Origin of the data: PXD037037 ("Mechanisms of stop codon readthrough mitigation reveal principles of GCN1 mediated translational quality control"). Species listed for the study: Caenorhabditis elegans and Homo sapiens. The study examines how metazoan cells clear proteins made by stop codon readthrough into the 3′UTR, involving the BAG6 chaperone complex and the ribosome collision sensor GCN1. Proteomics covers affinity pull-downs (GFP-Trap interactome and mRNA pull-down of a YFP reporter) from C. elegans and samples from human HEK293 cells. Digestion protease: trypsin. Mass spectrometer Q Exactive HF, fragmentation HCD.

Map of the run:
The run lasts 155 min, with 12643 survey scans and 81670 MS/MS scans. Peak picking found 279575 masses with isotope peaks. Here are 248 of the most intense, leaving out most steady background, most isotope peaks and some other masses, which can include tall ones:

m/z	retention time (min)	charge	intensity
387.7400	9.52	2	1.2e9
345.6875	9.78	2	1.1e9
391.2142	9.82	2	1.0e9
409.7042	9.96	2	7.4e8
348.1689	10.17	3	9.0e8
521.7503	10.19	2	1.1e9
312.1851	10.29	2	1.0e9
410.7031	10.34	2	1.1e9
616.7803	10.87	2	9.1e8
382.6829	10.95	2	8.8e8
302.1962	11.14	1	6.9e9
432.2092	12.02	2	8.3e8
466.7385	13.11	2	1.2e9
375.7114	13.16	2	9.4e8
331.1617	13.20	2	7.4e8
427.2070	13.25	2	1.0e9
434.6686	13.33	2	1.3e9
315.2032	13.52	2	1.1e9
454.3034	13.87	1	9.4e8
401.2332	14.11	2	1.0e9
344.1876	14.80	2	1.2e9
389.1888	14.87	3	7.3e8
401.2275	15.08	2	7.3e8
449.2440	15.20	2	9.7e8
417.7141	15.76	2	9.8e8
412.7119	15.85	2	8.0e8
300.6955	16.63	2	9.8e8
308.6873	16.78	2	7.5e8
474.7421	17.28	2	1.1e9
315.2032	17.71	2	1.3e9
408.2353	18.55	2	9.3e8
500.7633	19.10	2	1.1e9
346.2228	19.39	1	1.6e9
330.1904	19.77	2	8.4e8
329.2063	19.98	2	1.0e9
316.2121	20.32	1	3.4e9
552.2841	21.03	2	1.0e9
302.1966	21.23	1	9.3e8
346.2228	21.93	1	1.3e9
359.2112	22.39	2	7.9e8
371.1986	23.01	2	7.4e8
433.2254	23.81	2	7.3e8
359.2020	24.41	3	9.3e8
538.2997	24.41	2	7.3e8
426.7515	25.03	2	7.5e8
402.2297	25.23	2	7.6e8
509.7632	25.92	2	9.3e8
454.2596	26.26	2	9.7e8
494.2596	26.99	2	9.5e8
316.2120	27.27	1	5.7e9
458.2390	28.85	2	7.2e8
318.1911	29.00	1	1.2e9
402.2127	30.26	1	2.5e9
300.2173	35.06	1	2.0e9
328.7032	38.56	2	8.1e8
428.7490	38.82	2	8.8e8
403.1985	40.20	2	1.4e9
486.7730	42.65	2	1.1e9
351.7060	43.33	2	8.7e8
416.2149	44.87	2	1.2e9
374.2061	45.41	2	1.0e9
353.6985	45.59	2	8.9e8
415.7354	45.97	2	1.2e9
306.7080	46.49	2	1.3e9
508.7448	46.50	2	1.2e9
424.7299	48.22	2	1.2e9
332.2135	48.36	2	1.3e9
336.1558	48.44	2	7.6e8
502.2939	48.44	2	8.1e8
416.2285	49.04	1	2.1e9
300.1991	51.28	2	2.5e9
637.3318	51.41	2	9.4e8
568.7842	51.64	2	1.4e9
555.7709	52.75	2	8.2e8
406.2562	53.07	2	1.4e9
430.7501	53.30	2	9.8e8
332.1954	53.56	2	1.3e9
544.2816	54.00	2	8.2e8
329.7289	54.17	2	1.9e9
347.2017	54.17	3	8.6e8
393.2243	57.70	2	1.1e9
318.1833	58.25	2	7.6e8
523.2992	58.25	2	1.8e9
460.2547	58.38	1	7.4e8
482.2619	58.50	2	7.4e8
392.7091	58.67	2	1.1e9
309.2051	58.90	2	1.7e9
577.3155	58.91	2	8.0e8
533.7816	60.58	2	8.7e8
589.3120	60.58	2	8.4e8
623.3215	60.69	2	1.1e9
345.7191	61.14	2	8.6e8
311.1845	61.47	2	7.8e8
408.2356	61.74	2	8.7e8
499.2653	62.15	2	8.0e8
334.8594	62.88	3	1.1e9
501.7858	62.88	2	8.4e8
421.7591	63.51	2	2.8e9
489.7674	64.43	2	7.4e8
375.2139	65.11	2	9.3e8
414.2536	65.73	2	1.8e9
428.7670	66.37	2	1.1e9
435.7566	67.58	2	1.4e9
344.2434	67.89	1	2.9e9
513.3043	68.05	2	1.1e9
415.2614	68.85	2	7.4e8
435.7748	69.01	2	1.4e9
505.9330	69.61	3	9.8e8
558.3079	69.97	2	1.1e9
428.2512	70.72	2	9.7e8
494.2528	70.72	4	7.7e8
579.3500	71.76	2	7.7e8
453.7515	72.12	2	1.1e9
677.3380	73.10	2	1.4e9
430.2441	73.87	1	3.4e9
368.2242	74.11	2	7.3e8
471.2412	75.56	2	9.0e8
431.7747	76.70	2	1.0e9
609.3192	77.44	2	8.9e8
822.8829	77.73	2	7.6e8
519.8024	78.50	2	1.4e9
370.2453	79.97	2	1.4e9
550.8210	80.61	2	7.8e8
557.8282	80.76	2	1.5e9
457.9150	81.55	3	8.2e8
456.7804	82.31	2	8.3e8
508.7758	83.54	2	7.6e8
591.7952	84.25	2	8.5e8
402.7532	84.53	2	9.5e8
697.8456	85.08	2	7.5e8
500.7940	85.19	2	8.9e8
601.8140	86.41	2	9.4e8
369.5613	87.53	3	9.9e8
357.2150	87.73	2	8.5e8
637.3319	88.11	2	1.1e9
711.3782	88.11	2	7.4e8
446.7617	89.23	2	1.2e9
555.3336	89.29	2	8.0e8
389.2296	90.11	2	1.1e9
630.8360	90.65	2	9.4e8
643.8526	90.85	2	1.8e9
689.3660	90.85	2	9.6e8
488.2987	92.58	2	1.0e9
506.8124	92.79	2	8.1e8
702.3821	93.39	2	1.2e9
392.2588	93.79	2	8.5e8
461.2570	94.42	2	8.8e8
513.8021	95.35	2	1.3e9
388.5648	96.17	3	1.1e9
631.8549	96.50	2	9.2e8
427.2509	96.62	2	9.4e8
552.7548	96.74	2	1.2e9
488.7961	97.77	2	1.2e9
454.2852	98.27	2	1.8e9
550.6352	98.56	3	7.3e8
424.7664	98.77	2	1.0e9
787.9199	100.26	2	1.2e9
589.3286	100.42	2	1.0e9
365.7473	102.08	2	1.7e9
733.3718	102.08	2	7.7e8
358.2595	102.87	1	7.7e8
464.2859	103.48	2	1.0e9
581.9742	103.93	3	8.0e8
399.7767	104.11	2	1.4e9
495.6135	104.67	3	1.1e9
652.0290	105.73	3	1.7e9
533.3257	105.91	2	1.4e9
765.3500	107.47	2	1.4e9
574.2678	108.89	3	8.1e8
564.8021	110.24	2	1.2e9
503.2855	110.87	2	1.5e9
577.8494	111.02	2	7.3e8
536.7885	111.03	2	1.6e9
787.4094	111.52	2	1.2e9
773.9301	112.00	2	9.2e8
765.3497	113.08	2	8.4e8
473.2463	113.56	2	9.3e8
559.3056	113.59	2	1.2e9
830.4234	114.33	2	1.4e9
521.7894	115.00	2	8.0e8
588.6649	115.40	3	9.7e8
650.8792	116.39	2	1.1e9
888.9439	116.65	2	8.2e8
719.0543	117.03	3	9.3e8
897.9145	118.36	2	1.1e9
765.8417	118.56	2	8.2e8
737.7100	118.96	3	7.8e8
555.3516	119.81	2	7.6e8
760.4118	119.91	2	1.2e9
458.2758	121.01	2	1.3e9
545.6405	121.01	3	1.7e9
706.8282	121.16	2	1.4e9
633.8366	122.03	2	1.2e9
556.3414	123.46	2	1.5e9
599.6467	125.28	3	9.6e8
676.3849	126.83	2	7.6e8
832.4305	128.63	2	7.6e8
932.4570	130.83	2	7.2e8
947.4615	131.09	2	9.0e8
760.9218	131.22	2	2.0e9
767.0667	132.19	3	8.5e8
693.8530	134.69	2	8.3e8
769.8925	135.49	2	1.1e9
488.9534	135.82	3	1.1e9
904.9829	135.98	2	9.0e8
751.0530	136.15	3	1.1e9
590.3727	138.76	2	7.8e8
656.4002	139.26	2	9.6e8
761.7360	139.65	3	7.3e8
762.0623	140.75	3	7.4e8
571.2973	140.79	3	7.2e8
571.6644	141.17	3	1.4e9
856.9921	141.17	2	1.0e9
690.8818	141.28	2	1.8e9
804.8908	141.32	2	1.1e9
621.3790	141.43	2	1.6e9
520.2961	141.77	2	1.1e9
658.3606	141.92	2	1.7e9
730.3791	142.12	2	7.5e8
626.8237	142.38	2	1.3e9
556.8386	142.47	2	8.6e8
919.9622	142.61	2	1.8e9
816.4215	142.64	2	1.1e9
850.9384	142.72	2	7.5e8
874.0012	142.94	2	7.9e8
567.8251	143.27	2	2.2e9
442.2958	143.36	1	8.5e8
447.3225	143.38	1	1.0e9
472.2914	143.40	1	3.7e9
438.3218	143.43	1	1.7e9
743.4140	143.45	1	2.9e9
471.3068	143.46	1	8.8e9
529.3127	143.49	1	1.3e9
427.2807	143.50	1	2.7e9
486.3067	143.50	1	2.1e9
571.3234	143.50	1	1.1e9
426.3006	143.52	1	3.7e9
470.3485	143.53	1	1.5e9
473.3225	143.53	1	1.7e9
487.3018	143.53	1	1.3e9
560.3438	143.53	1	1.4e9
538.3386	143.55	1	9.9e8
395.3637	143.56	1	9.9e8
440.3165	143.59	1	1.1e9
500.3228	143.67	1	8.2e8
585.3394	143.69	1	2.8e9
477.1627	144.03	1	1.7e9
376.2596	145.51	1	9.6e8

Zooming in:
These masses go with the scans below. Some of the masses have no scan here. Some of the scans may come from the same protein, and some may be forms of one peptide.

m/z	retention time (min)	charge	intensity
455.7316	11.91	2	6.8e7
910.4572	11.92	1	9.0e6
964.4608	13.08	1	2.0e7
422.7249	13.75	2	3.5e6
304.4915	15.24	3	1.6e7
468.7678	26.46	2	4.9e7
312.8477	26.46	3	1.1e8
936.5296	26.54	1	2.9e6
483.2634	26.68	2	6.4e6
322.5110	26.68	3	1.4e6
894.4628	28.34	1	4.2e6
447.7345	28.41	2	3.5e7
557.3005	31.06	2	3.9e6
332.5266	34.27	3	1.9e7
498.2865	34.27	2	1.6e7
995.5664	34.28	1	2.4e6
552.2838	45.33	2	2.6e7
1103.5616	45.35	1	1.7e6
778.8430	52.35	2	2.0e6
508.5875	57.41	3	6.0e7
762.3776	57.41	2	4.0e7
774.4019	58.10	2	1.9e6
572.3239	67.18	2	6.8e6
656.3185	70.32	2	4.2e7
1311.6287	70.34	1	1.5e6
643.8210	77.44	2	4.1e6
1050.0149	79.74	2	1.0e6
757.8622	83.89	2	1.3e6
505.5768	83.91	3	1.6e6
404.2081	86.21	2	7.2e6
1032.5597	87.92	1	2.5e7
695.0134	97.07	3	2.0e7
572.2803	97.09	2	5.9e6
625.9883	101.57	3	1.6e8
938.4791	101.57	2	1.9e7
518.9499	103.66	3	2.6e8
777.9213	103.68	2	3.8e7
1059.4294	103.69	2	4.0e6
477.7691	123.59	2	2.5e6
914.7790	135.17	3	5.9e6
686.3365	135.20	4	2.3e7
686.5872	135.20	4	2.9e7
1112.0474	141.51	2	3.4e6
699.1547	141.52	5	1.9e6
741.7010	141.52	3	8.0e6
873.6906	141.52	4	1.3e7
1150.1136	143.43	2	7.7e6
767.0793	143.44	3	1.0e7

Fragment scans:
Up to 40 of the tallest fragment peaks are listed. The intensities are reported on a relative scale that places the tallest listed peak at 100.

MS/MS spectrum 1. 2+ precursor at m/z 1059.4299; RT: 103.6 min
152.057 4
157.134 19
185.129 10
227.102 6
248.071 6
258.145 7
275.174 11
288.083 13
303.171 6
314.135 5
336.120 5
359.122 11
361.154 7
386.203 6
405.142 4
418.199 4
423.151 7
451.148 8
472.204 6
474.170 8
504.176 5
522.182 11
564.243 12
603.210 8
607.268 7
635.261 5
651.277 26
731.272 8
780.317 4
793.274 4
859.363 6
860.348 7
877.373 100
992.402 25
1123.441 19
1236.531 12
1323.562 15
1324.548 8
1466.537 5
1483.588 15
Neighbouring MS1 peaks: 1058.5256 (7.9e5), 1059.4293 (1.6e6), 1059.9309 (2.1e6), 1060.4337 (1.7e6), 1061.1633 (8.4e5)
ID: AIDDGYC[+57.0215]SLMDPESC[+57.0215]EQK, 99%
Protein: Eukaryotic translation initiation factor 5A-2 (iff-2, Q20751)
Peak assignments: [(157.13, "a2"), (185.13, "b2"), (227.10, "int. PE"), (248.07, "int. C[+57.0215]S"), (258.15, "y2-NH3"), (275.17, "y2"), (288.08, "int. DDG"), (314.14, "int. PES"), (336.12, "int. DGY"), (361.15, "int. C[+57.0215]SL"), (386.20, "y3-H2O"), (451.15, "int. DDGY"), (472.20, "b5"), (564.24, "y4"), (603.21, "int. PESC[+57.0215]E"), (635.26, "b6"), (651.28, "y5"), (731.27, "int. PESC[+57.0215]EQ"), (780.32, "y6"), (859.36, "y7-H2O"), (860.35, "y7-NH3"), (877.37, "y7"), (992.40, "y8"), (1123.44, "y9"), (1236.53, "y10"), (1323.56, "y11"), (1483.59, "y12")]

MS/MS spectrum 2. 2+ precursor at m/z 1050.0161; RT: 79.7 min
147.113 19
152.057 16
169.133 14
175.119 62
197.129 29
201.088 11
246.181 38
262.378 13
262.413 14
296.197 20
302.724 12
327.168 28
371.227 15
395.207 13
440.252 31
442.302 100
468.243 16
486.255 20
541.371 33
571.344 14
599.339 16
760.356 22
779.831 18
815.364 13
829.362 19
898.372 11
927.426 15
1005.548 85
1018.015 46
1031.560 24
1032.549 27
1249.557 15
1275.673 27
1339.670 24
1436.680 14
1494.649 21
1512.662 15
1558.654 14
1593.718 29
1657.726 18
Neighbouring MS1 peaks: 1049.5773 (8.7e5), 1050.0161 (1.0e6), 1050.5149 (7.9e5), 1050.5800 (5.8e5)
ID: no confident match

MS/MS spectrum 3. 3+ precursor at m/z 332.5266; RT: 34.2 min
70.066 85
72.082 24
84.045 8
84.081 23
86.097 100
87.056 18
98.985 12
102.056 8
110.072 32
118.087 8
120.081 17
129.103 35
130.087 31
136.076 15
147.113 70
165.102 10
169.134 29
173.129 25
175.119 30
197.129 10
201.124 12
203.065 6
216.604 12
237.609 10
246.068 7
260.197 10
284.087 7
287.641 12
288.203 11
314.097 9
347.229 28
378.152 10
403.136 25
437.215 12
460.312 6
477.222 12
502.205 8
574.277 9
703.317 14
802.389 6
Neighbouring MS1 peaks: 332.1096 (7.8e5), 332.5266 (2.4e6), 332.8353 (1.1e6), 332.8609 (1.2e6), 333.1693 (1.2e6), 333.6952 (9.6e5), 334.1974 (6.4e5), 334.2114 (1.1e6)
ID: NGGHAVISIK, 90%
Protein: rRNA 2'-O-methyltransferase fibrillarin (fib-1, Q22053)
Peak assignments: [(72.08, "Imm-V"), (84.08, "Imm-K-NH3"), (86.10, "Imm-L/I"), (87.06, "a1"), (110.07, "Imm-H"), (129.10, "y1-H2O"), (130.09, "y1-NH3"), (147.11, "y1"), (260.20, "y2"), (347.23, "y3"), (460.31, "y4")]

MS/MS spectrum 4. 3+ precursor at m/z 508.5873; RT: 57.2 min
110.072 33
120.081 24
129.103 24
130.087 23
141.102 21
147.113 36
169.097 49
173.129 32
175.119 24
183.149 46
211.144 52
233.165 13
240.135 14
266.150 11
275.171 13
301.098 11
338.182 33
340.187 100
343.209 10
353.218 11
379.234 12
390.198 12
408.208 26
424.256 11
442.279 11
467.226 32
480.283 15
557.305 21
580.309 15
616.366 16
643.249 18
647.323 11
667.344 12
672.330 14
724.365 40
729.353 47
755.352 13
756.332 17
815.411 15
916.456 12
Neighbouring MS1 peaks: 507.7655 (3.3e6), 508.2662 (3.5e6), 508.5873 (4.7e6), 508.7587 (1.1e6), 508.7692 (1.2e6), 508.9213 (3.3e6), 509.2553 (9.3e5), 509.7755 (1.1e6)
ID: RVSVDDGAGSIEYR, 99%
Protein: rRNA 2'-O-methyltransferase fibrillarin (fib-1, Q22053)
Peak assignments: [(120.08, "b2-NH3^2+"), (175.12, "y1"), (338.18, "y2"), (343.21, "b3"), (442.28, "b4"), (467.23, "y3"), (557.31, "b5"), (580.31, "y4"), (667.34, "y5"), (672.33, "b6"), (724.37, "y6"), (729.35, "b7")]

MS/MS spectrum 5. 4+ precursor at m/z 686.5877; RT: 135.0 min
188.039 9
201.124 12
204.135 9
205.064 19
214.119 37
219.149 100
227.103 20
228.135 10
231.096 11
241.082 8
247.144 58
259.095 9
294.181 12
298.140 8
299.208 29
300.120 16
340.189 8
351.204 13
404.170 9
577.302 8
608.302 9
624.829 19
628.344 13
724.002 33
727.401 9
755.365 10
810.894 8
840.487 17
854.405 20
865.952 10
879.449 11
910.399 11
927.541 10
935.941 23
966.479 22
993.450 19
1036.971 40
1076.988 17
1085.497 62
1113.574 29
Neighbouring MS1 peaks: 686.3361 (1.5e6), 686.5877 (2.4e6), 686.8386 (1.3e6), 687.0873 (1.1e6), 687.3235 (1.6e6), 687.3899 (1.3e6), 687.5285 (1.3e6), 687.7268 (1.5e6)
ID: VFVGGLPSDYSEQDLRSHFEQFGK with an M+1 precursor, 99%
Protein: RRM domain-containing protein (sqd-1, Q4W5P0)
Peak assignments: [(204.14, "y2"), (214.12, "int. VGG"), (219.15, "a2"), (228.14, "int. GGL"), (247.14, "b2"), (300.12, "int. PSD"), (351.20, "y3"), (608.30, "y5"), (624.83, "y10^2+"), (724.00, "y18^3+"), (755.37, "y6"), (810.89, "y13^2+"), (854.41, "y14^2+"), (935.94, "y15^2+"), (993.45, "y16^2+"), (1036.97, "y17^2+"), (1076.99, "y18-NH3^2+"), (1085.50, "y18^2+")]

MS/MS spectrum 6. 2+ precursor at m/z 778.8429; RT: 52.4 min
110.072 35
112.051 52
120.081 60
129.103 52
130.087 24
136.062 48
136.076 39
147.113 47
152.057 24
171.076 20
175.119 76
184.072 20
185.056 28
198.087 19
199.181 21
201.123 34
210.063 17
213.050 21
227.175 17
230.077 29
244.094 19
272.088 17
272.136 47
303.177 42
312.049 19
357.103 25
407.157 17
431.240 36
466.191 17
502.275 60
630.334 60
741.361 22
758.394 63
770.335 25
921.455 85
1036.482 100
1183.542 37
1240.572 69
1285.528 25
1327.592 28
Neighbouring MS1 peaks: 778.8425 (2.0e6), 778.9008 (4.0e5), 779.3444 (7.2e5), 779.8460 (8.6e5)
ID: NN[+0.9840]SGFDYQQAQGAR, 65% or N[+0.9840]NSGFDYQQAQGAR, 35%
Protein: RRM domain-containing protein (sqd-1, Q4W5P0)
Peak assignments, assuming the first: [(120.08, "Imm-F"), (136.08, "Imm-Y"), (175.12, "y1"), (213.05, "b2-NH3"), (230.08, "b2"), (303.18, "y3"), (357.10, "b4-NH3"), (407.16, "int. DYQ"), (431.24, "y4"), (502.28, "y5"), (630.33, "y6"), (741.36, "y7-NH3"), (758.39, "y7"), (770.34, "parent-NH3^2+"), (921.46, "y8"), (1036.48, "y9"), (1183.54, "y10"), (1240.57, "y11"), (1327.59, "y12")]

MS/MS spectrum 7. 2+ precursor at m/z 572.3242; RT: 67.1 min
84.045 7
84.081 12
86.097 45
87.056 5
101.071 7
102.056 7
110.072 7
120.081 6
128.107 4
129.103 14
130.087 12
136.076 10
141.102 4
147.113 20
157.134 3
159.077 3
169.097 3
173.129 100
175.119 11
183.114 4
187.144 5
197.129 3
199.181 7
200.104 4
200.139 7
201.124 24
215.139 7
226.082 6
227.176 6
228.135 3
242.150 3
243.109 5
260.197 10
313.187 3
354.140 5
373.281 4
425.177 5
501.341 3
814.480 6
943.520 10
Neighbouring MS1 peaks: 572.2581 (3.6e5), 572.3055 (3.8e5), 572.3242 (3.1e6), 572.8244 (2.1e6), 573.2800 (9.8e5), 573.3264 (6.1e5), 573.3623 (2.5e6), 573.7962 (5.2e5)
ID: SIENQAQILK, 99%
Protein: Uncharacterized protein (oxy-5, A7DT45)
Peak assignments: [(84.05, "Imm-E-H2O"), (84.08, "Imm-K-NH3"), (86.10, "Imm-L/I"), (87.06, "Imm-N"), (101.07, "Imm-Q"), (102.06, "Imm-E"), (129.10, "y1-H2O"), (130.09, "y1-NH3"), (147.11, "y1"), (173.13, "a2"), (183.11, "b2-H2O"), (199.18, "int. IL-CO"), (200.10, "int. QA"), (201.12, "b2"), (227.18, "int. IL"), (242.15, "int. QI"), (243.11, "int. NQ"), (260.20, "y2"), (313.19, "int. AQI"), (373.28, "y3"), (501.34, "y4"), (814.48, "y7"), (943.52, "y8")]

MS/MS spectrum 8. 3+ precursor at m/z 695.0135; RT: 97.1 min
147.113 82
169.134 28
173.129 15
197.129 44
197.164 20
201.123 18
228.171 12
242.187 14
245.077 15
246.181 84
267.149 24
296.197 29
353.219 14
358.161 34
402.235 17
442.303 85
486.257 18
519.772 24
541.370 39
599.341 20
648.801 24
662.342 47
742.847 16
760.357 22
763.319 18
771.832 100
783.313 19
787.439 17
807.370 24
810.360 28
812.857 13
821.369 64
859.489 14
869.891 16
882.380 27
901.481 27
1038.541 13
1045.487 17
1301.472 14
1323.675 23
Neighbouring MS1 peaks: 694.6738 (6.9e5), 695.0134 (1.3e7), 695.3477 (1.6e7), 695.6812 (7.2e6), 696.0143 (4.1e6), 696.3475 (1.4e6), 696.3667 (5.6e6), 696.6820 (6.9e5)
ID: none found

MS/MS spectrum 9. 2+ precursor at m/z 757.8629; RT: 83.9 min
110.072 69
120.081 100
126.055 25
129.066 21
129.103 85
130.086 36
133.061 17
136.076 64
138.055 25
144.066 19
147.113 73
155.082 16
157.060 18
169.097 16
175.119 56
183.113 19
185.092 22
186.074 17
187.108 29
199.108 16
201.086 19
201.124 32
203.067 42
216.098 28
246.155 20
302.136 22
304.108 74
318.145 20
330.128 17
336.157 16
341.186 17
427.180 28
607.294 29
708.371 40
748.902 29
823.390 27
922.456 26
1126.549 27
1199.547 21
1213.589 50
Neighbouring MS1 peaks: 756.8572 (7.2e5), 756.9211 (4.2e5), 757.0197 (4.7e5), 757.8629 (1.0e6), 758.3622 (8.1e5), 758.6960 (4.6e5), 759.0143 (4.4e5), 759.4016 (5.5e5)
ID: SDVSGFVDERFEK, 99%
Protein: Beta-lactamase-related domain-containing protein (lact-3, Q21569)
Peak assignments: [(120.08, "Imm-F"), (129.10, "y1-H2O"), (130.09, "y1-NH3"), (147.11, "y1"), (203.07, "b2"), (302.14, "b3"), (607.29, "y10^2+"), (708.37, "y5"), (823.39, "y6"), (922.46, "y7"), (1126.55, "y9"), (1213.59, "y10")]

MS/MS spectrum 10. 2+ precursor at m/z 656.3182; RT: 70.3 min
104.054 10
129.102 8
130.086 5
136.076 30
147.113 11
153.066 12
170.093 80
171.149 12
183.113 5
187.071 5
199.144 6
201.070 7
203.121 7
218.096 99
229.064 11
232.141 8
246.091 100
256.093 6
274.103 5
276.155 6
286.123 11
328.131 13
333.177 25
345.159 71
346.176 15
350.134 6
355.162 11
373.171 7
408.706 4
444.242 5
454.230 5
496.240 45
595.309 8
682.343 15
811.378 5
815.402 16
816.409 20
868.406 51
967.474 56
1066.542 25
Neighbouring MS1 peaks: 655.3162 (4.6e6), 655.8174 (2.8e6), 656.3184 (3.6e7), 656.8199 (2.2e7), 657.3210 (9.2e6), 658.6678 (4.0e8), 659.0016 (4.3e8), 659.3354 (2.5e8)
ID: NMVVGESVYGEK, 99%
Protein: rRNA 2'-O-methyltransferase fibrillarin (fib-1, Q22053)
Peak assignments: [(104.05, "Imm-M"), (129.10, "y1-H2O"), (130.09, "y1-NH3"), (136.08, "Imm-Y"), (147.11, "y1"), (171.15, "int. VV-CO"), (187.07, "int. GE"), (199.14, "int. VV"), (218.10, "a2"), (229.06, "b2-NH3"), (246.09, "b2"), (256.09, "int. GES-H2O"), (274.10, "int. GES"), (276.16, "y2"), (328.13, "b3-NH3"), (333.18, "y3"), (345.16, "b3"), (350.13, "int. YGE"), (373.17, "int. VGES"), (496.24, "y4"), (595.31, "y5"), (682.34, "y6"), (811.38, "y7"), (868.41, "y8"), (967.47, "y9"), (1066.54, "y10")]

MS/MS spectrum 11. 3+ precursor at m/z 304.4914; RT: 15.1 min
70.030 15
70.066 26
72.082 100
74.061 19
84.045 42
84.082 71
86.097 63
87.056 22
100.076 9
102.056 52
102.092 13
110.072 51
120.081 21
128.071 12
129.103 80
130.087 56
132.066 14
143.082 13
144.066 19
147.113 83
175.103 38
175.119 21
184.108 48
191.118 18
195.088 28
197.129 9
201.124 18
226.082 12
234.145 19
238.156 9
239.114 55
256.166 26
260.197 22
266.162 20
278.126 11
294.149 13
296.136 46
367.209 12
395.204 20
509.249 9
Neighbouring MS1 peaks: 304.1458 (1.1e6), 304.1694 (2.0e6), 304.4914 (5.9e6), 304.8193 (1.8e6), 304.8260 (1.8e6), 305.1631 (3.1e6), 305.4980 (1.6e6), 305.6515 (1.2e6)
ID: no peptide assigned

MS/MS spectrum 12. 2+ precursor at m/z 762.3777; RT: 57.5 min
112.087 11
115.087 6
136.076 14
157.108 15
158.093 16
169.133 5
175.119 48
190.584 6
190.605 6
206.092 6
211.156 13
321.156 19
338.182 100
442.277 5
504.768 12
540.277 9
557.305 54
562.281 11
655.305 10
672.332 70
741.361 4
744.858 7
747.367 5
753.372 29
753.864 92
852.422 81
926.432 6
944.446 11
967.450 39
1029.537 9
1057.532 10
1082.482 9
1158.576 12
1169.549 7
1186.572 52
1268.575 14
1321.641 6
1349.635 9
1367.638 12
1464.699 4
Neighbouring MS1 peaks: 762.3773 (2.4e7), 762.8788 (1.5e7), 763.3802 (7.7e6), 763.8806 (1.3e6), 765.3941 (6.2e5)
The same neutral mass as scan 4, in a different charge state and at about the same time. The peaks in common include that scan's b4, b5, b6, y1 and y2.
ID: RVSVDDGAGSIEYR, 99%
Protein: rRNA 2'-O-methyltransferase fibrillarin (fib-1, Q22053)
Peak assignments: [(112.09, "Imm-R-NH3"), (136.08, "Imm-Y"), (157.11, "y1-H2O"), (158.09, "y1-NH3"), (175.12, "y1"), (321.16, "y2-NH3"), (338.18, "y2"), (442.28, "b4"), (540.28, "b5-NH3"), (557.31, "b5"), (655.31, "b6-NH3"), (672.33, "b6"), (753.37, "parent-H2O^2+"), (753.86, "parent-NH3^2+"), (852.42, "y8"), (926.43, "b10-H2O"), (944.45, "b10"), (967.45, "y9"), (1029.54, "a11"), (1057.53, "b11"), (1082.48, "y10"), (1158.58, "a12"), (1169.55, "b12-NH3"), (1186.57, "b12"), (1268.58, "y12"), (1321.64, "a13"), (1349.64, "b13"), (1367.64, "y13")]

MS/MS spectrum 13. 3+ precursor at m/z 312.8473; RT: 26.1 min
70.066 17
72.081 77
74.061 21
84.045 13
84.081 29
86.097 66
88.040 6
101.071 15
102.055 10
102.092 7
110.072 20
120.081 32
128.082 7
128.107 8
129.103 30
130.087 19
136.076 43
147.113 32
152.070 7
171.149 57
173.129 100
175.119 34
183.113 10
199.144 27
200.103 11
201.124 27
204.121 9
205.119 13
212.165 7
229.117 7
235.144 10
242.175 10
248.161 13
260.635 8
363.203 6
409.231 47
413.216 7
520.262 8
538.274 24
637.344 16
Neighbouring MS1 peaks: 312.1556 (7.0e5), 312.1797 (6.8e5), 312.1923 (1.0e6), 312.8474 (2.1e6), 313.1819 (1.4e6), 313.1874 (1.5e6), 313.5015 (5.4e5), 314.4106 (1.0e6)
ID: TVVVEPHR, 99%
Protein: rRNA 2'-O-methyltransferase fibrillarin (fib-1, Q22053)
Peak assignments: [(70.07, "Imm-P"), (72.08, "Imm-V"), (74.06, "a1"), (84.05, "Imm-E-H2O"), (102.06, "Imm-E"), (110.07, "Imm-H"), (171.15, "int. VV-CO"), (173.13, "a2"), (175.12, "y1"), (183.11, "b2-H2O"), (199.14, "int. VV"), (201.12, "b2"), (205.12, "y3^2+"), (229.12, "int. VE"), (260.64, "y4-H2O^2+"), (409.23, "y3"), (520.26, "y4-H2O"), (538.27, "y4"), (637.34, "y5")]

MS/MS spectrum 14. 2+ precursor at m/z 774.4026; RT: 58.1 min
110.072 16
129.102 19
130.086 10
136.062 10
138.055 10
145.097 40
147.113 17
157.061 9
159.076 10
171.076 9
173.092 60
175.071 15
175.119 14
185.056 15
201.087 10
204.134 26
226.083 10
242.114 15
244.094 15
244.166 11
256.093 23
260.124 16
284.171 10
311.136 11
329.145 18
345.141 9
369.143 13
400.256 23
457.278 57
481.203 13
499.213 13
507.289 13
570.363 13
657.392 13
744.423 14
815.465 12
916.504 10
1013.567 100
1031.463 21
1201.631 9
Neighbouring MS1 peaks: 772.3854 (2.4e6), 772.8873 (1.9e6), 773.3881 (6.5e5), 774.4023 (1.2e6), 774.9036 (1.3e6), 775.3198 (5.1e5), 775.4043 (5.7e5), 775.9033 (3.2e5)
ID: TASSSTPTASSIGPVGK, 99%
Protein: Uncharacterized protein (oxy-5, A7DT45)
Peak assignments: [(129.10, "y1-H2O"), (130.09, "y1-NH3"), (145.10, "a2"), (147.11, "y1"), (157.06, "int. SS-H2O"), (159.08, "int. AS"), (173.09, "b2"), (175.07, "int. SS"), (204.13, "y2"), (242.11, "b3-H2O"), (260.12, "b3"), (329.15, "b4-H2O"), (400.26, "y4"), (457.28, "y5"), (507.29, "y11^2+"), (570.36, "y6"), (657.39, "y7"), (744.42, "y8"), (815.47, "y9"), (916.50, "y10"), (1013.57, "y11"), (1201.63, "y13")]

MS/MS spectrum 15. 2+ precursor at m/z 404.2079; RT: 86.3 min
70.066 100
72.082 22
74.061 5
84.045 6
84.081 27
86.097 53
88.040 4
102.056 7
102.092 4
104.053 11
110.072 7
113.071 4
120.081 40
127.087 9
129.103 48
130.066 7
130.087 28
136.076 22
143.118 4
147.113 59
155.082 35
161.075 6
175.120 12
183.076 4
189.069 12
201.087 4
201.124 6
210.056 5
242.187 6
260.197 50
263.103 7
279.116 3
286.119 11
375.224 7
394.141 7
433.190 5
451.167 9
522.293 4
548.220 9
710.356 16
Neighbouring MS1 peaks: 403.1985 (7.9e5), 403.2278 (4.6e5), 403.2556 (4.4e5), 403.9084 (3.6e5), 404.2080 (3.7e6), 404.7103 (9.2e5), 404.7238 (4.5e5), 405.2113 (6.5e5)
ID: PGMFDLK, 99%
Protein: Acyl-CoA-binding protein homolog 1 (acbp-1, O01805)
Peak assignments: [(70.07, "Imm-P"), (84.08, "Imm-K-NH3"), (86.10, "Imm-L/I"), (88.04, "Imm-D"), (104.05, "Imm-M"), (120.08, "Imm-F"), (127.09, "a2"), (129.10, "y1-H2O"), (130.09, "y1-NH3"), (147.11, "y1"), (155.08, "b2"), (161.08, "int. GM-CO"), (189.07, "int. GM"), (242.19, "y2-H2O"), (260.20, "y2"), (263.10, "int. FD"), (279.12, "int. MF"), (286.12, "b3"), (375.22, "y3"), (394.14, "int. MFD"), (433.19, "b4"), (451.17, "int. GMFD"), (522.29, "y4"), (548.22, "b5"), (710.36, "y6")]

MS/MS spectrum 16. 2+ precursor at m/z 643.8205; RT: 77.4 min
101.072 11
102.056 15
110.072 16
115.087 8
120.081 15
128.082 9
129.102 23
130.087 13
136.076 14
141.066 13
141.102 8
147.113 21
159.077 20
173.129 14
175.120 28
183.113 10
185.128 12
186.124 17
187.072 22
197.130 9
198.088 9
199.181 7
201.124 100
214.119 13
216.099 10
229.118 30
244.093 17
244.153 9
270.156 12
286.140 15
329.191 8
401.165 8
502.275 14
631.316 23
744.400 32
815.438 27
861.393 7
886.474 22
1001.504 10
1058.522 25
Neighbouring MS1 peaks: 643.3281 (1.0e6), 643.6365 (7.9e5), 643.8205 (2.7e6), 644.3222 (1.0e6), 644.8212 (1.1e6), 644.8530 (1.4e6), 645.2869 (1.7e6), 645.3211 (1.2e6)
ID: DLGDAALENNVR, 99%
Protein: MYND-type domain-containing protein (bra-2, O01918)
Peak assignments: [(102.06, "Imm-E"), (159.08, "int. DA-CO"), (175.12, "y1"), (185.13, "int. AL"), (186.12, "int. NV-CO"), (187.07, "int. DA"), (201.12, "a2"), (214.12, "int. NV"), (216.10, "int. EN-CO"), (229.12, "b2"), (244.09, "int. EN"), (286.14, "b3"), (401.17, "b4"), (502.28, "y4"), (631.32, "y5"), (744.40, "y6"), (815.44, "y7"), (886.47, "y8"), (1001.50, "y9"), (1058.52, "y10")]

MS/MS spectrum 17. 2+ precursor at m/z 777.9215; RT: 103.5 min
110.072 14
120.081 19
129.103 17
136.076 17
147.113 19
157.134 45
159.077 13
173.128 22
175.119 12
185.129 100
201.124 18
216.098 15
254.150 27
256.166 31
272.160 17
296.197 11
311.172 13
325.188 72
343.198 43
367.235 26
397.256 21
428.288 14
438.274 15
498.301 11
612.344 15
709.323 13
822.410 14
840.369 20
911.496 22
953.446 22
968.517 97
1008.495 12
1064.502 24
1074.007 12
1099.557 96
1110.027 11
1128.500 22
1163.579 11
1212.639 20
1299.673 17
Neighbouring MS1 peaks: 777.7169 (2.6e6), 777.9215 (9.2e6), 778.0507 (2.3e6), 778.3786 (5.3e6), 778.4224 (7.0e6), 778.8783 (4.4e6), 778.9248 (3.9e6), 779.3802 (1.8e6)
ID: LAASIMGGLENTHIK, 99%
Protein: rRNA 2'-O-methyltransferase fibrillarin (fib-1, Q22053)
Peak assignments: [(110.07, "Imm-H"), (129.10, "y1-H2O"), (147.11, "y1"), (157.13, "a2"), (159.08, "int. AS"), (173.13, "int. SI-CO"), (185.13, "b2"), (201.12, "int. SI"), (216.10, "int. NT"), (254.15, "int. ASI-H2O"), (256.17, "b3"), (272.16, "int. ASI"), (325.19, "b4-H2O"), (343.20, "b4"), (397.26, "y3"), (438.27, "b5-H2O"), (498.30, "y4"), (612.34, "y5"), (911.50, "y8"), (968.52, "y9"), (1099.56, "y10"), (1212.64, "y11"), (1299.67, "y12")]

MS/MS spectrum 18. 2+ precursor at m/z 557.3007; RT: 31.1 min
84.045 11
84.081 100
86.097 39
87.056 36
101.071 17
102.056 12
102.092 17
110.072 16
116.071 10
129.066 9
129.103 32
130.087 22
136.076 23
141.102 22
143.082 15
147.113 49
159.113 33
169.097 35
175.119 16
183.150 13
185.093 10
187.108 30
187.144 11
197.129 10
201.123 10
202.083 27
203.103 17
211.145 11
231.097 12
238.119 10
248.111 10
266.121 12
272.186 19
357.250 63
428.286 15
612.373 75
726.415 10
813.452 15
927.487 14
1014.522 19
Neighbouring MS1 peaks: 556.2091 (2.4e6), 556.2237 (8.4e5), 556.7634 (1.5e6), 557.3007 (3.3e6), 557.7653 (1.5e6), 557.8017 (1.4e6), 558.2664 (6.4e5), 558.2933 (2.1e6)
ID: VSNSNPSAPIK, 99%
Protein: Uncharacterized protein (oxy-5, A7DT45)
Peak assignments: [(84.08, "Imm-K-NH3"), (86.10, "Imm-L/I"), (87.06, "Imm-N"), (129.10, "y1-H2O"), (130.09, "y1-NH3"), (147.11, "y1"), (159.11, "a2"), (169.10, "b2-H2O"), (183.15, "int. PI-CO"), (185.09, "int. PS"), (187.11, "b2"), (202.08, "int. SN"), (211.15, "int. PI"), (357.25, "y3"), (428.29, "y4"), (612.37, "y6"), (726.42, "y7"), (813.45, "y8"), (927.49, "y9"), (1014.52, "y10")]

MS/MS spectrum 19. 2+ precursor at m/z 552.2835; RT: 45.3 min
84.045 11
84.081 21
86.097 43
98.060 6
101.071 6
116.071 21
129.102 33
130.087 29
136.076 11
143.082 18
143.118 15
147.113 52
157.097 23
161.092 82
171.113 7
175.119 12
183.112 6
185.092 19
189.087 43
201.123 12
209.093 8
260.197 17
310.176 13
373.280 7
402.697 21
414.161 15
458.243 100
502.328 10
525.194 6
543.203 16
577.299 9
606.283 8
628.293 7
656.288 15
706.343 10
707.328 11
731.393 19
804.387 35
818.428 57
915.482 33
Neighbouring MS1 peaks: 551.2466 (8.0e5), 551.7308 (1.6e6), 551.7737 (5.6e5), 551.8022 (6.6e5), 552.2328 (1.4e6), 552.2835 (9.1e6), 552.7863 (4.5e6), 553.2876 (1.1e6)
ID: TSPSNDELLK, 99%
Protein: Acyl-CoA-binding protein homolog 1 (acbp-1, O01805)
Peak assignments: [(84.05, "Imm-E-H2O"), (84.08, "Imm-K-NH3"), (86.10, "Imm-L/I"), (129.10, "y1-H2O"), (130.09, "y1-NH3"), (147.11, "y1"), (157.10, "int. SP-CO"), (161.09, "a2"), (185.09, "int. SP"), (189.09, "b2"), (260.20, "y2"), (373.28, "y3"), (414.16, "int. PSND"), (458.24, "y8^2+"), (502.33, "y4"), (543.20, "int. PSNDE"), (656.29, "int. PSNDEL"), (731.39, "y6"), (818.43, "y7"), (915.48, "y8")]

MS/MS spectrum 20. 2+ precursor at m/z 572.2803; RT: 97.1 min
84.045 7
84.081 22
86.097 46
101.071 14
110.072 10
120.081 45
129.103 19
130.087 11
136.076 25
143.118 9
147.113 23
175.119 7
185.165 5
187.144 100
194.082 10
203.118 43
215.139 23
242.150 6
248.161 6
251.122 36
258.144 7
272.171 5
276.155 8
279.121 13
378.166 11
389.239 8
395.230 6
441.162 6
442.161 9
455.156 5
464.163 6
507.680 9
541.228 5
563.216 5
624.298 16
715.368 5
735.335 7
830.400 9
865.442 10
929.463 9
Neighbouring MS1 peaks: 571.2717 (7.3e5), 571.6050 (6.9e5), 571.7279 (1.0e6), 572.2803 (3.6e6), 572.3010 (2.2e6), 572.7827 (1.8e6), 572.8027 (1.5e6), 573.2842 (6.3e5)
ID: FMLQGGDFTK, 99%
Protein: Peptidyl-prolyl cis-trans isomerase E (cyn-13, Q9U2S6)
Peak assignments: [(84.05, "Imm-Q-NH3"), (84.08, "Imm-K-NH3"), (86.10, "Imm-L/I"), (101.07, "Imm-Q"), (120.08, "Imm-F"), (129.10, "y1-H2O"), (130.09, "y1-NH3"), (147.11, "y1"), (248.16, "y2"), (251.12, "a2"), (395.23, "y3"), (624.30, "y6"), (735.34, "y7-NH3"), (865.44, "y8")]
Probable second peptide in the scan: TLVDYYIEK (2+, m/z 572.30): b2 215.14, y2 276.16, y3 389.24, y5 715.37, y6 830.40, y7 929.46

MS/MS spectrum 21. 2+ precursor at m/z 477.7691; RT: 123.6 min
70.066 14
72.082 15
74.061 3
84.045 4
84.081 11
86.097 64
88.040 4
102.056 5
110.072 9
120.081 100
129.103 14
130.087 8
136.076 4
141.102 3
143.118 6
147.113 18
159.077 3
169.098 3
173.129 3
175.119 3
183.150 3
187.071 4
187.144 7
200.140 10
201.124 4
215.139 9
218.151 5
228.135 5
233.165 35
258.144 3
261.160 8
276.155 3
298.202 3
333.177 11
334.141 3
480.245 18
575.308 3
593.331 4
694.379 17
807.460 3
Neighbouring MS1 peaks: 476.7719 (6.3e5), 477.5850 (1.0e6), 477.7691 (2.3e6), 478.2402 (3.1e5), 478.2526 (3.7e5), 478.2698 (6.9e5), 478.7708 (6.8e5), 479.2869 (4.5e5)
ID: FLTLFGEK, 99%
Protein: Myosin regulatory light chain (mlc-4, Q09510) (or a close relative)
Peak assignments: [(74.06, "Imm-T"), (84.05, "Imm-E-H2O"), (84.08, "Imm-K-NH3"), (86.10, "Imm-L/I"), (102.06, "Imm-E"), (120.08, "Imm-F"), (129.10, "y1-H2O"), (130.09, "y1-NH3"), (147.11, "y1"), (159.08, "int. GE-CO"), (187.07, "int. GE"), (187.14, "int. LT-CO"), (215.14, "int. LT"), (233.17, "a2"), (258.14, "y2-H2O"), (261.16, "b2"), (276.16, "y2"), (333.18, "y3"), (334.14, "int. FGE"), (480.25, "y4"), (593.33, "y5"), (694.38, "y6"), (807.46, "y7")]

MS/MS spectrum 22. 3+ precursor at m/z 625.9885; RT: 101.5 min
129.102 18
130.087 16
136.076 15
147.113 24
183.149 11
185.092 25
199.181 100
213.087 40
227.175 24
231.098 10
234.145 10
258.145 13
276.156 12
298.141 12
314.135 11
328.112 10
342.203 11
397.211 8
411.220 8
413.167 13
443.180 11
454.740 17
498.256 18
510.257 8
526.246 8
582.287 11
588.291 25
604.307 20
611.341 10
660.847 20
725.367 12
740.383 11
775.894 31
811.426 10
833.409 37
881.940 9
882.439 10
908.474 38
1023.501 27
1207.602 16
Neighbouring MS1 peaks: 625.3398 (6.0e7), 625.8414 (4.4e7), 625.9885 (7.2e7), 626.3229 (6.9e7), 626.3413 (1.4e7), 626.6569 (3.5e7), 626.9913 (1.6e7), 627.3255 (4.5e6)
ID: LPDTELGQQIRDAYEK, 99%
Protein: Eukaryotic translation initiation factor 5A-2 (iff-2, Q20751)
Peak assignments: [(129.10, "y1-H2O"), (130.09, "y1-NH3"), (136.08, "Imm-Y"), (147.11, "y1"), (183.15, "a2"), (258.15, "y2-H2O"), (276.16, "y2"), (314.14, "int. PDT"), (443.18, "int. PDTE"), (510.26, "y4"), (588.29, "y15^3+"), (604.31, "y10^2+"), (660.85, "y11^2+"), (725.37, "y12^2+"), (775.89, "y13^2+"), (833.41, "y14^2+"), (881.94, "y15^2+"), (882.44, "y15^2+ M+1"), (1207.60, "y10")]
Probable second peptide in the scan: IIDPAELTYSK (2+, m/z 625.34): b2 227.18, y2 234.15, b3 342.20, y3 397.21, y4 498.26, y5 611.34, y6 740.38, y8 908.47, y9 1023.50

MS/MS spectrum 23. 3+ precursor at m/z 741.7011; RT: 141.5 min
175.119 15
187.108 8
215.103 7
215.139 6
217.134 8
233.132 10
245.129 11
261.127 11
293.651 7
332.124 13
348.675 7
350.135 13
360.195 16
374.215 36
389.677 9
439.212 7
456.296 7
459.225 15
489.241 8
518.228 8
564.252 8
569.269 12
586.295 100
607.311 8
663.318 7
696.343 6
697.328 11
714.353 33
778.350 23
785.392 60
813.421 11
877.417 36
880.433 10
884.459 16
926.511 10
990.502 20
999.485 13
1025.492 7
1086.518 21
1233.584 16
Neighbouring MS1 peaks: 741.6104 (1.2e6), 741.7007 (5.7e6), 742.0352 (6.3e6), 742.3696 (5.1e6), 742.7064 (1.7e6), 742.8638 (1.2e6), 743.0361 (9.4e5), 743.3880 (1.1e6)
ID: M[+15.9949]LVGM[+15.9949]VDVIFSDVAQPDQAR, 99%
Protein: rRNA 2'-O-methyltransferase fibrillarin (fib-1, Q22053)
Peak assignments: [(175.12, "y1"), (187.11, "int. VD-CO"), (215.10, "int. VD"), (233.13, "a2"), (261.13, "b2"), (293.65, "y5^2+"), (332.12, "int. FSD-H2O"), (348.68, "y6-H2O^2+"), (350.14, "int. FSD"), (360.20, "b3"), (374.22, "y3"), (489.24, "y4"), (564.25, "b5"), (569.27, "y5-NH3"), (586.30, "y5"), (663.32, "b6"), (696.34, "y6-H2O"), (697.33, "y6-NH3"), (714.35, "y6"), (778.35, "b7"), (785.39, "y7"), (813.42, "b8-CH4SO"), (877.42, "b8"), (884.46, "y8"), (990.50, "b9"), (999.49, "y9"), (1086.52, "y10"), (1233.58, "y11")]

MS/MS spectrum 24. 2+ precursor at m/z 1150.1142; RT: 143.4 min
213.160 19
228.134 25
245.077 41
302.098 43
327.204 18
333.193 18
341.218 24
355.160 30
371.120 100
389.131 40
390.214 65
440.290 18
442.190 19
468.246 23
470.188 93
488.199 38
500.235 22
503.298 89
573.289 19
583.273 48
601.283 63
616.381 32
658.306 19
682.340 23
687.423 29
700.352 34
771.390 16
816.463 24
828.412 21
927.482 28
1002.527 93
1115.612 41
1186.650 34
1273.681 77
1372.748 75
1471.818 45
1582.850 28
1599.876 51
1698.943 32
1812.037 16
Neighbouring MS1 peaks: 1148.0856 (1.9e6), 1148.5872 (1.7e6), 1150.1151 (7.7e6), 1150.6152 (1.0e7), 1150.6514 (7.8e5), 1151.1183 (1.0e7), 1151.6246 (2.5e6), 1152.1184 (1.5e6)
ID: DEGSVLVQVVSAIGEEAILGWK, 99%
Protein: Eukaryotic translation initiation factor 5A-2 (iff-2, Q20751)
Peak assignments: [(213.16, "int. VL"), (228.13, "int. VQ"), (245.08, "b2"), (302.10, "b3"), (327.20, "int. VQV"), (333.19, "y2"), (341.22, "int. LVQ"), (371.12, "b4-H2O"), (389.13, "b4"), (390.21, "y3"), (440.29, "int. VLVQ"), (470.19, "b5-H2O"), (488.20, "b5"), (503.30, "y4"), (573.29, "a6"), (583.27, "b6-H2O"), (601.28, "b6"), (616.38, "y5"), (682.34, "b7-H2O"), (687.42, "y6"), (700.35, "b7"), (816.46, "y7"), (828.41, "b8"), (927.48, "b9"), (1002.53, "y9"), (1115.61, "y10"), (1186.65, "y11"), (1273.68, "y12"), (1372.75, "y13"), (1471.82, "y14"), (1582.85, "y15-NH3"), (1599.88, "y15"), (1698.94, "y16"), (1812.04, "y17")]

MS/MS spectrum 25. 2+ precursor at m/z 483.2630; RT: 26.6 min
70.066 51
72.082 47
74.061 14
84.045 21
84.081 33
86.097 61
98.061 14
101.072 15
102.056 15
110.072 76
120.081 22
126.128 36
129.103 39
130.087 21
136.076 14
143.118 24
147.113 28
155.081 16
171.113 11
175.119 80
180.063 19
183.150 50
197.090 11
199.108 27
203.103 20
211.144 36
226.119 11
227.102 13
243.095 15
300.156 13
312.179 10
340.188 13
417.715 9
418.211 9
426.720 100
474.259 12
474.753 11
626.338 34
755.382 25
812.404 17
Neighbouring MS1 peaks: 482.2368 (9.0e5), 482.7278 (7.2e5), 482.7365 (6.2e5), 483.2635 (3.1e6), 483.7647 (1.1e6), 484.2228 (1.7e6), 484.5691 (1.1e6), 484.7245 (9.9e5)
ID: LPVSEQHR, 90%
Protein: Beta-lactamase-related domain-containing protein (lact-3, Q21569)
Peak assignments: [(70.07, "Imm-P"), (72.08, "Imm-V"), (84.05, "Imm-E-H2O"), (86.10, "Imm-L/I"), (101.07, "Imm-Q"), (102.06, "Imm-E"), (110.07, "Imm-H"), (175.12, "y1"), (183.15, "a2"), (211.14, "b2"), (312.18, "y2"), (417.72, "y7-H2O^2+"), (418.21, "y7-NH3^2+"), (426.72, "y7^2+"), (474.26, "parent-H2O^2+"), (474.75, "parent-NH3^2+"), (755.38, "y6")]

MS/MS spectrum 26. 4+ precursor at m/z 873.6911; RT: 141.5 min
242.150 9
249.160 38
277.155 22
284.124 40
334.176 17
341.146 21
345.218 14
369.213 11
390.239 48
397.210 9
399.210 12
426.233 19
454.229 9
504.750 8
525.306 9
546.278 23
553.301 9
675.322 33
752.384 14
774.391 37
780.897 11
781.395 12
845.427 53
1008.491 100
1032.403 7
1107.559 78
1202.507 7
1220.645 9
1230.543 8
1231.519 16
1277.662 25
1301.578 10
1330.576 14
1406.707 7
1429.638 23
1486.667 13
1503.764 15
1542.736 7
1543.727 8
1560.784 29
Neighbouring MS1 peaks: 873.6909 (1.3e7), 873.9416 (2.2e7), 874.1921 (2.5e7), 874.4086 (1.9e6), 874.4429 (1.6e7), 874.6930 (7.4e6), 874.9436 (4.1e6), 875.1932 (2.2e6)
ID: LLYLGAASGTTVSHC[+57.0215]SDVVGPEGIVYAVEFSHR, 90%
Protein: rRNA 2'-O-methyltransferase fibrillarin (fib-1, Q22053)
Peak assignments: [(242.15, "int. LGA"), (249.16, "int. LY-CO"), (277.16, "int. LY"), (284.12, "int. GPE"), (334.18, "int. YLG"), (341.15, "int. GPEG"), (390.24, "b3"), (397.21, "int. PEGI"), (399.21, "y3"), (504.75, "y8^2+"), (546.28, "y4"), (675.32, "y5"), (752.38, "y13^2+"), (774.39, "y6"), (780.90, "y14^2+"), (781.40, "y14^2+ M+1"), (845.43, "y7"), (1008.49, "y8"), (1107.56, "y9"), (1220.65, "y10"), (1277.66, "y11"), (1406.71, "y12"), (1503.76, "y13"), (1542.74, "y30-H2O^2+"), (1560.78, "y14")]

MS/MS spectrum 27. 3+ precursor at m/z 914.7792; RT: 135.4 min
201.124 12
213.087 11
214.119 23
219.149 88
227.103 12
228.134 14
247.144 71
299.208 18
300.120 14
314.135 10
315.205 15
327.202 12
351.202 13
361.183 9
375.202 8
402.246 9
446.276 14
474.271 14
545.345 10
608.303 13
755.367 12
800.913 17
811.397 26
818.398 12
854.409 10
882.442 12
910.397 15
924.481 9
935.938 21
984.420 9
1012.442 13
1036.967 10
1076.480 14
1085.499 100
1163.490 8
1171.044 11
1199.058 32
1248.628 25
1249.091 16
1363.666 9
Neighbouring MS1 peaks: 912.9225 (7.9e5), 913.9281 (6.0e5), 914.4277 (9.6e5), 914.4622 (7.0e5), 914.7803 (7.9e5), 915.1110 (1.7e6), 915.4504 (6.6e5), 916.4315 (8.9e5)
ID: VFVGGLPSDYSEQDLRSHFEQFGK, 99%
Protein: RRM domain-containing protein (sqd-1, Q4W5P0)
Peak assignments: [(214.12, "int. VGG"), (219.15, "a2"), (228.13, "int. GGL"), (247.14, "b2"), (300.12, "int. PSD"), (327.20, "int. VGGL"), (351.20, "y3"), (608.30, "y5"), (755.37, "y6"), (854.41, "y14^2+"), (882.44, "b16^2+"), (935.94, "y15^2+"), (1036.97, "y17^2+"), (1076.48, "y18-H2O^2+"), (1085.50, "y18^2+"), (1199.06, "y21^2+"), (1248.63, "y10"), (1363.67, "y11")]

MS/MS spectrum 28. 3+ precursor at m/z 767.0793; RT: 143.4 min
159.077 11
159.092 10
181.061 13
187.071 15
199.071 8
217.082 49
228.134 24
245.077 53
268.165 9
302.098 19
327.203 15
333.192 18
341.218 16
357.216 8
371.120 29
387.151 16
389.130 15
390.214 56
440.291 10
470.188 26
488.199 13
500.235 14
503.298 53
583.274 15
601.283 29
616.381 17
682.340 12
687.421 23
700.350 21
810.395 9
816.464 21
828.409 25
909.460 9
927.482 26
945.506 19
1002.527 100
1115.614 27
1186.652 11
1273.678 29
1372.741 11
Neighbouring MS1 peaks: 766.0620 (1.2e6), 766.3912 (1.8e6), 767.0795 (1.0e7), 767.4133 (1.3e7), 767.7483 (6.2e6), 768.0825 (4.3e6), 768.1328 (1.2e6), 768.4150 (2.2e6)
The same neutral mass as scan 24, at another charge and at about the same time. The peaks in common include that scan's y5, y6, y7, y9, y10, y11, y12 and y13.
ID: DEGSVLVQVVSAIGEEAILGWK, 99%
Protein: Eukaryotic translation initiation factor 5A-2 (iff-2, Q20751)
Peak assignments: [(159.08, "int. SA"), (159.09, "Imm-W"), (187.07, "int. EG"), (217.08, "a2"), (228.13, "int. VQ"), (245.08, "b2"), (302.10, "b3"), (327.20, "int. VQV"), (333.19, "y2"), (341.22, "int. LVQ"), (357.22, "int. GSVL"), (371.12, "b4-H2O"), (387.15, "int. GEEA"), (389.13, "b4"), (390.21, "y3"), (470.19, "b5-H2O"), (488.20, "b5"), (503.30, "y4"), (583.27, "b6-H2O"), (601.28, "b6"), (616.38, "y5"), (682.34, "b7-H2O"), (687.42, "y6"), (700.35, "b7"), (810.40, "b8-H2O"), (816.46, "y7"), (828.41, "b8"), (909.46, "b9-H2O"), (927.48, "b9"), (945.51, "y8"), (1002.53, "y9"), (1115.61, "y10"), (1186.65, "y11"), (1273.68, "y12"), (1372.74, "y13")]

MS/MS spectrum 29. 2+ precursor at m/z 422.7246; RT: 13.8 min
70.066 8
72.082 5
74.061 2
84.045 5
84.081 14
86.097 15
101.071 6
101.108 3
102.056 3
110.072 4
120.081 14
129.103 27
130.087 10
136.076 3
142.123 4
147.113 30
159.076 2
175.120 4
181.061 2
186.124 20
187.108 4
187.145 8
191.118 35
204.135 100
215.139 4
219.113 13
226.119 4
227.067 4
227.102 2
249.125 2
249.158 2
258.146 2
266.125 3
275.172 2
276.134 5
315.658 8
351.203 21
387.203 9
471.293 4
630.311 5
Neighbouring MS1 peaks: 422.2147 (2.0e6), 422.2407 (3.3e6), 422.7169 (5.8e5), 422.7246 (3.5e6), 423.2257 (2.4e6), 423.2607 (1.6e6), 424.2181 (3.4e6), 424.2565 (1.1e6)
ID: ITPEEQK, 85%
Protein: Lipase_GDSL domain-containing protein (CELE_F36A2.9, Q8I4J6)
Peak assignments: [(70.07, "Imm-P"), (74.06, "Imm-T"), (84.05, "Imm-E-H2O"), (84.08, "Imm-K-NH3"), (86.10, "Imm-L/I"), (101.07, "Imm-Q"), (101.11, "Imm-K"), (102.06, "Imm-E"), (129.10, "y1-H2O"), (130.09, "y1-NH3"), (147.11, "y1"), (187.15, "a2"), (215.14, "b2"), (258.15, "y2-NH3"), (275.17, "y2"), (315.66, "y5^2+"), (630.31, "y5")]

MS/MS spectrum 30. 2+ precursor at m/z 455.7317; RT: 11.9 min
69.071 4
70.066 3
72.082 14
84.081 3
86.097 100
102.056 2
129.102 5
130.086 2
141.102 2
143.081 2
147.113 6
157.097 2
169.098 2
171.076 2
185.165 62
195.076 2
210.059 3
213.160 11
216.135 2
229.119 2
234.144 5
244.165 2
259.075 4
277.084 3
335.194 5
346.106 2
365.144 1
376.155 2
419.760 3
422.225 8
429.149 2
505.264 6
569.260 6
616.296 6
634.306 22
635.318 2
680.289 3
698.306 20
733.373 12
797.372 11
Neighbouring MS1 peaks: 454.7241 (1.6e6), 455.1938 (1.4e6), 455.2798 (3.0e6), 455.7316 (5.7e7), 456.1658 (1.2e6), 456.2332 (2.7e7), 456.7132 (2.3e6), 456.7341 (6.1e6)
ID: IVEM[+15.9949]STSK, 99%
Protein: Eukaryotic translation initiation factor 5A-2 (iff-2, Q20751) (or a close relative)
Peak assignments: [(72.08, "Imm-V"), (84.08, "Imm-K-NH3"), (86.10, "Imm-L/I"), (102.06, "Imm-E"), (129.10, "y1-H2O"), (130.09, "y1-NH3"), (147.11, "y1"), (185.17, "a2"), (213.16, "b2"), (216.14, "y2-H2O"), (229.12, "int. VE"), (234.14, "y2"), (259.08, "int. EM[+15.9949]-H2O"), (277.08, "int. EM[+15.9949]"), (335.19, "y3"), (376.16, "int. VEM[+15.9949]"), (422.23, "y4"), (505.26, "y5-CH4SO"), (569.26, "y5"), (634.31, "y6-CH4SO"), (680.29, "y6-H2O"), (698.31, "y6"), (733.37, "y7-CH4SO"), (797.37, "y7")]

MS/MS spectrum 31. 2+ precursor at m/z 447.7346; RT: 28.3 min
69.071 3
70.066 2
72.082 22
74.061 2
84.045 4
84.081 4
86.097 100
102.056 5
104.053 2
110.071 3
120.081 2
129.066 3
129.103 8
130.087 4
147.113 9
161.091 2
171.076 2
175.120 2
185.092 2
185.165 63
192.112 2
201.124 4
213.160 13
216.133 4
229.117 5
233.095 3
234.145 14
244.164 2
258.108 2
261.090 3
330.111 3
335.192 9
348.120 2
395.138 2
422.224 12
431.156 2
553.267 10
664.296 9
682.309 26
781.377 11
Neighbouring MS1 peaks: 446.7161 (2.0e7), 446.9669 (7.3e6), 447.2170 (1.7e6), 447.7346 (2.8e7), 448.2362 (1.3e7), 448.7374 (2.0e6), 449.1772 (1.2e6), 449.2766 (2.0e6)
Compared with scan 30, the neutral mass is about 15.99 Da lighter. Recurring here: scan 30's b2, y1, y2, y3 and y4. Shifted by that mass: scan 30's y5 to 553.27, y6 to 682.31, y7 to 781.38.
ID: IVEMSTSK, 99%
Protein: Eukaryotic translation initiation factor 5A-2 (iff-2, Q20751) (or a close relative)
Peak assignments: [(72.08, "Imm-V"), (74.06, "Imm-T"), (84.05, "Imm-E-H2O"), (84.08, "Imm-K-NH3"), (86.10, "Imm-L/I"), (102.06, "Imm-E"), (104.05, "Imm-M"), (129.10, "y1-H2O"), (130.09, "y1-NH3"), (147.11, "y1"), (185.17, "a2"), (201.12, "int. VE-CO"), (213.16, "b2"), (216.13, "y2-H2O"), (229.12, "int. VE"), (233.10, "int. EM-CO"), (234.15, "y2"), (261.09, "int. EM"), (330.11, "int. EMS-H2O"), (335.19, "y3"), (348.12, "int. EMS"), (422.22, "y4"), (553.27, "y5"), (664.30, "y6-H2O"), (682.31, "y6"), (781.38, "y7")]

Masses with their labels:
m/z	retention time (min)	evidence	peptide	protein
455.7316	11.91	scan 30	IVEM[+15.9949]STSK	iff-2 (or a close relative)
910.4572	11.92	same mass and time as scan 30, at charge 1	IVEM[+15.9949]STSK	iff-2 (or a close relative)
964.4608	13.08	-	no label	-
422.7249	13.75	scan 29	ITPEEQK	Lipase_GDSL domain-containing protein (Q8I4J6)
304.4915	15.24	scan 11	no label	-
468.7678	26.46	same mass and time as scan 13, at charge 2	TVVVEPHR	fib-1
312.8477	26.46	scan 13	TVVVEPHR	fib-1
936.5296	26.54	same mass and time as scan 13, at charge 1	TVVVEPHR	fib-1
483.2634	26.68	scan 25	LPVSEQHR	lact-3
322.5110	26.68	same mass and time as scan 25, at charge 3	LPVSEQHR	lact-3
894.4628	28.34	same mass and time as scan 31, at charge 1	IVEMSTSK	iff-2 (or a close relative)
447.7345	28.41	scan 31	IVEMSTSK	iff-2 (or a close relative)
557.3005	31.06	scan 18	VSNSNPSAPIK	oxy-5
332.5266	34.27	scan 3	NGGHAVISIK	fib-1
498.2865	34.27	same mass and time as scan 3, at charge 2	NGGHAVISIK	fib-1
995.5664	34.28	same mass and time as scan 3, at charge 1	NGGHAVISIK	fib-1
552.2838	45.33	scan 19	TSPSNDELLK	acbp-1
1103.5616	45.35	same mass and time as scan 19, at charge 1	TSPSNDELLK	acbp-1
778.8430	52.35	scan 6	NN[+0.9840]SGFDYQQAQGAR (site uncertain)	sqd-1
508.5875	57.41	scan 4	RVSVDDGAGSIEYR	fib-1
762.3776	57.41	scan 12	RVSVDDGAGSIEYR	fib-1
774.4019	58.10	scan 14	TASSSTPTASSIGPVGK	oxy-5
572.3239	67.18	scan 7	SIENQAQILK	oxy-5
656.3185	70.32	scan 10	NMVVGESVYGEK	fib-1
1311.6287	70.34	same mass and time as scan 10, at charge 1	NMVVGESVYGEK	fib-1
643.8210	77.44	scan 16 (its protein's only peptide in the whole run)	DLGDAALENNVR	bra-2 (rests on one peptide)
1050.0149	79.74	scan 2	no label	-
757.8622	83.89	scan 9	SDVSGFVDERFEK	lact-3
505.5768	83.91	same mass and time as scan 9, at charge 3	SDVSGFVDERFEK	lact-3
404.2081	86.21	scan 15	PGMFDLK	acbp-1
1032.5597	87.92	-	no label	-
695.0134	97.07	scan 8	no label	-
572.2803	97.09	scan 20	FMLQGGDFTK	cyn-13
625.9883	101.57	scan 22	LPDTELGQQIRDAYEK	iff-2
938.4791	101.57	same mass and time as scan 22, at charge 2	LPDTELGQQIRDAYEK	iff-2
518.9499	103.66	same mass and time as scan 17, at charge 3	LAASIMGGLENTHIK	fib-1
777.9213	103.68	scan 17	LAASIMGGLENTHIK	fib-1
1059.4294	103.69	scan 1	AIDDGYC[+57.0215]SLMDPESC[+57.0215]EQK	iff-2
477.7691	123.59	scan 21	FLTLFGEK	mlc-4 (or a close relative)
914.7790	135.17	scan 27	VFVGGLPSDYSEQDLRSHFEQFGK	sqd-1
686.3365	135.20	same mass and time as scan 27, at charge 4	VFVGGLPSDYSEQDLRSHFEQFGK	sqd-1
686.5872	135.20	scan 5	VFVGGLPSDYSEQDLRSHFEQFGK with an M+1 precursor	sqd-1
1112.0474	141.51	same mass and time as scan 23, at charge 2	M[+15.9949]LVGM[+15.9949]VDVIFSDVAQPDQAR	fib-1
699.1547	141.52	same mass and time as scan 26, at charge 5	LLYLGAASGTTVSHC[+57.0215]SDVVGPEGIVYAVEFSHR	fib-1
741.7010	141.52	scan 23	M[+15.9949]LVGM[+15.9949]VDVIFSDVAQPDQAR	fib-1
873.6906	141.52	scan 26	LLYLGAASGTTVSHC[+57.0215]SDVVGPEGIVYAVEFSHR	fib-1
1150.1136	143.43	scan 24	DEGSVLVQVVSAIGEEAILGWK	iff-2
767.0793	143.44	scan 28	DEGSVLVQVVSAIGEEAILGWK	iff-2

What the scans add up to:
- Scans 1, 22, 24, 28, 30 and 31: 4 peptides of Eukaryotic translation initiation factor 5A-2 (iff-2, Q20751). These scans cover residues 44-51, 97-114 and 119-156 of its 161 residues. 1 of the peptides could also come from a close relative.
- Scans 3, 4, 10, 12, 13, 17, 23 and 26: 7 peptides of rRNA 2'-O-methyltransferase fibrillarin (fib-1, Q22053). These scans cover residues 116-123, 141-166, 175-189, 194-226, 256-275 and 287-296 of its 352 residues.
- Scans 5, 6 and 27: 2 peptides of RRM domain-containing protein (sqd-1, Q4W5P0). These scans cover residues 112-135 and 272-285 of its 308 residues.
- Scans 7, 14 and 18: 3 peptides of Uncharacterized protein (oxy-5, A7DT45). These scans cover residues 34-43, 47-57 and 109-125 of its 162 residues.
- Scans 9 and 25: 2 peptides of Beta-lactamase-related domain-containing protein (lact-3, Q21569). These scans cover residues 34-46 and 233-240 of its 431 residues.
- Scans 15 and 19: 2 peptides of Acyl-CoA-binding protein homolog 1 (acbp-1, O01805). These scans cover residues 17-26 and 44-50 of its 86 residues.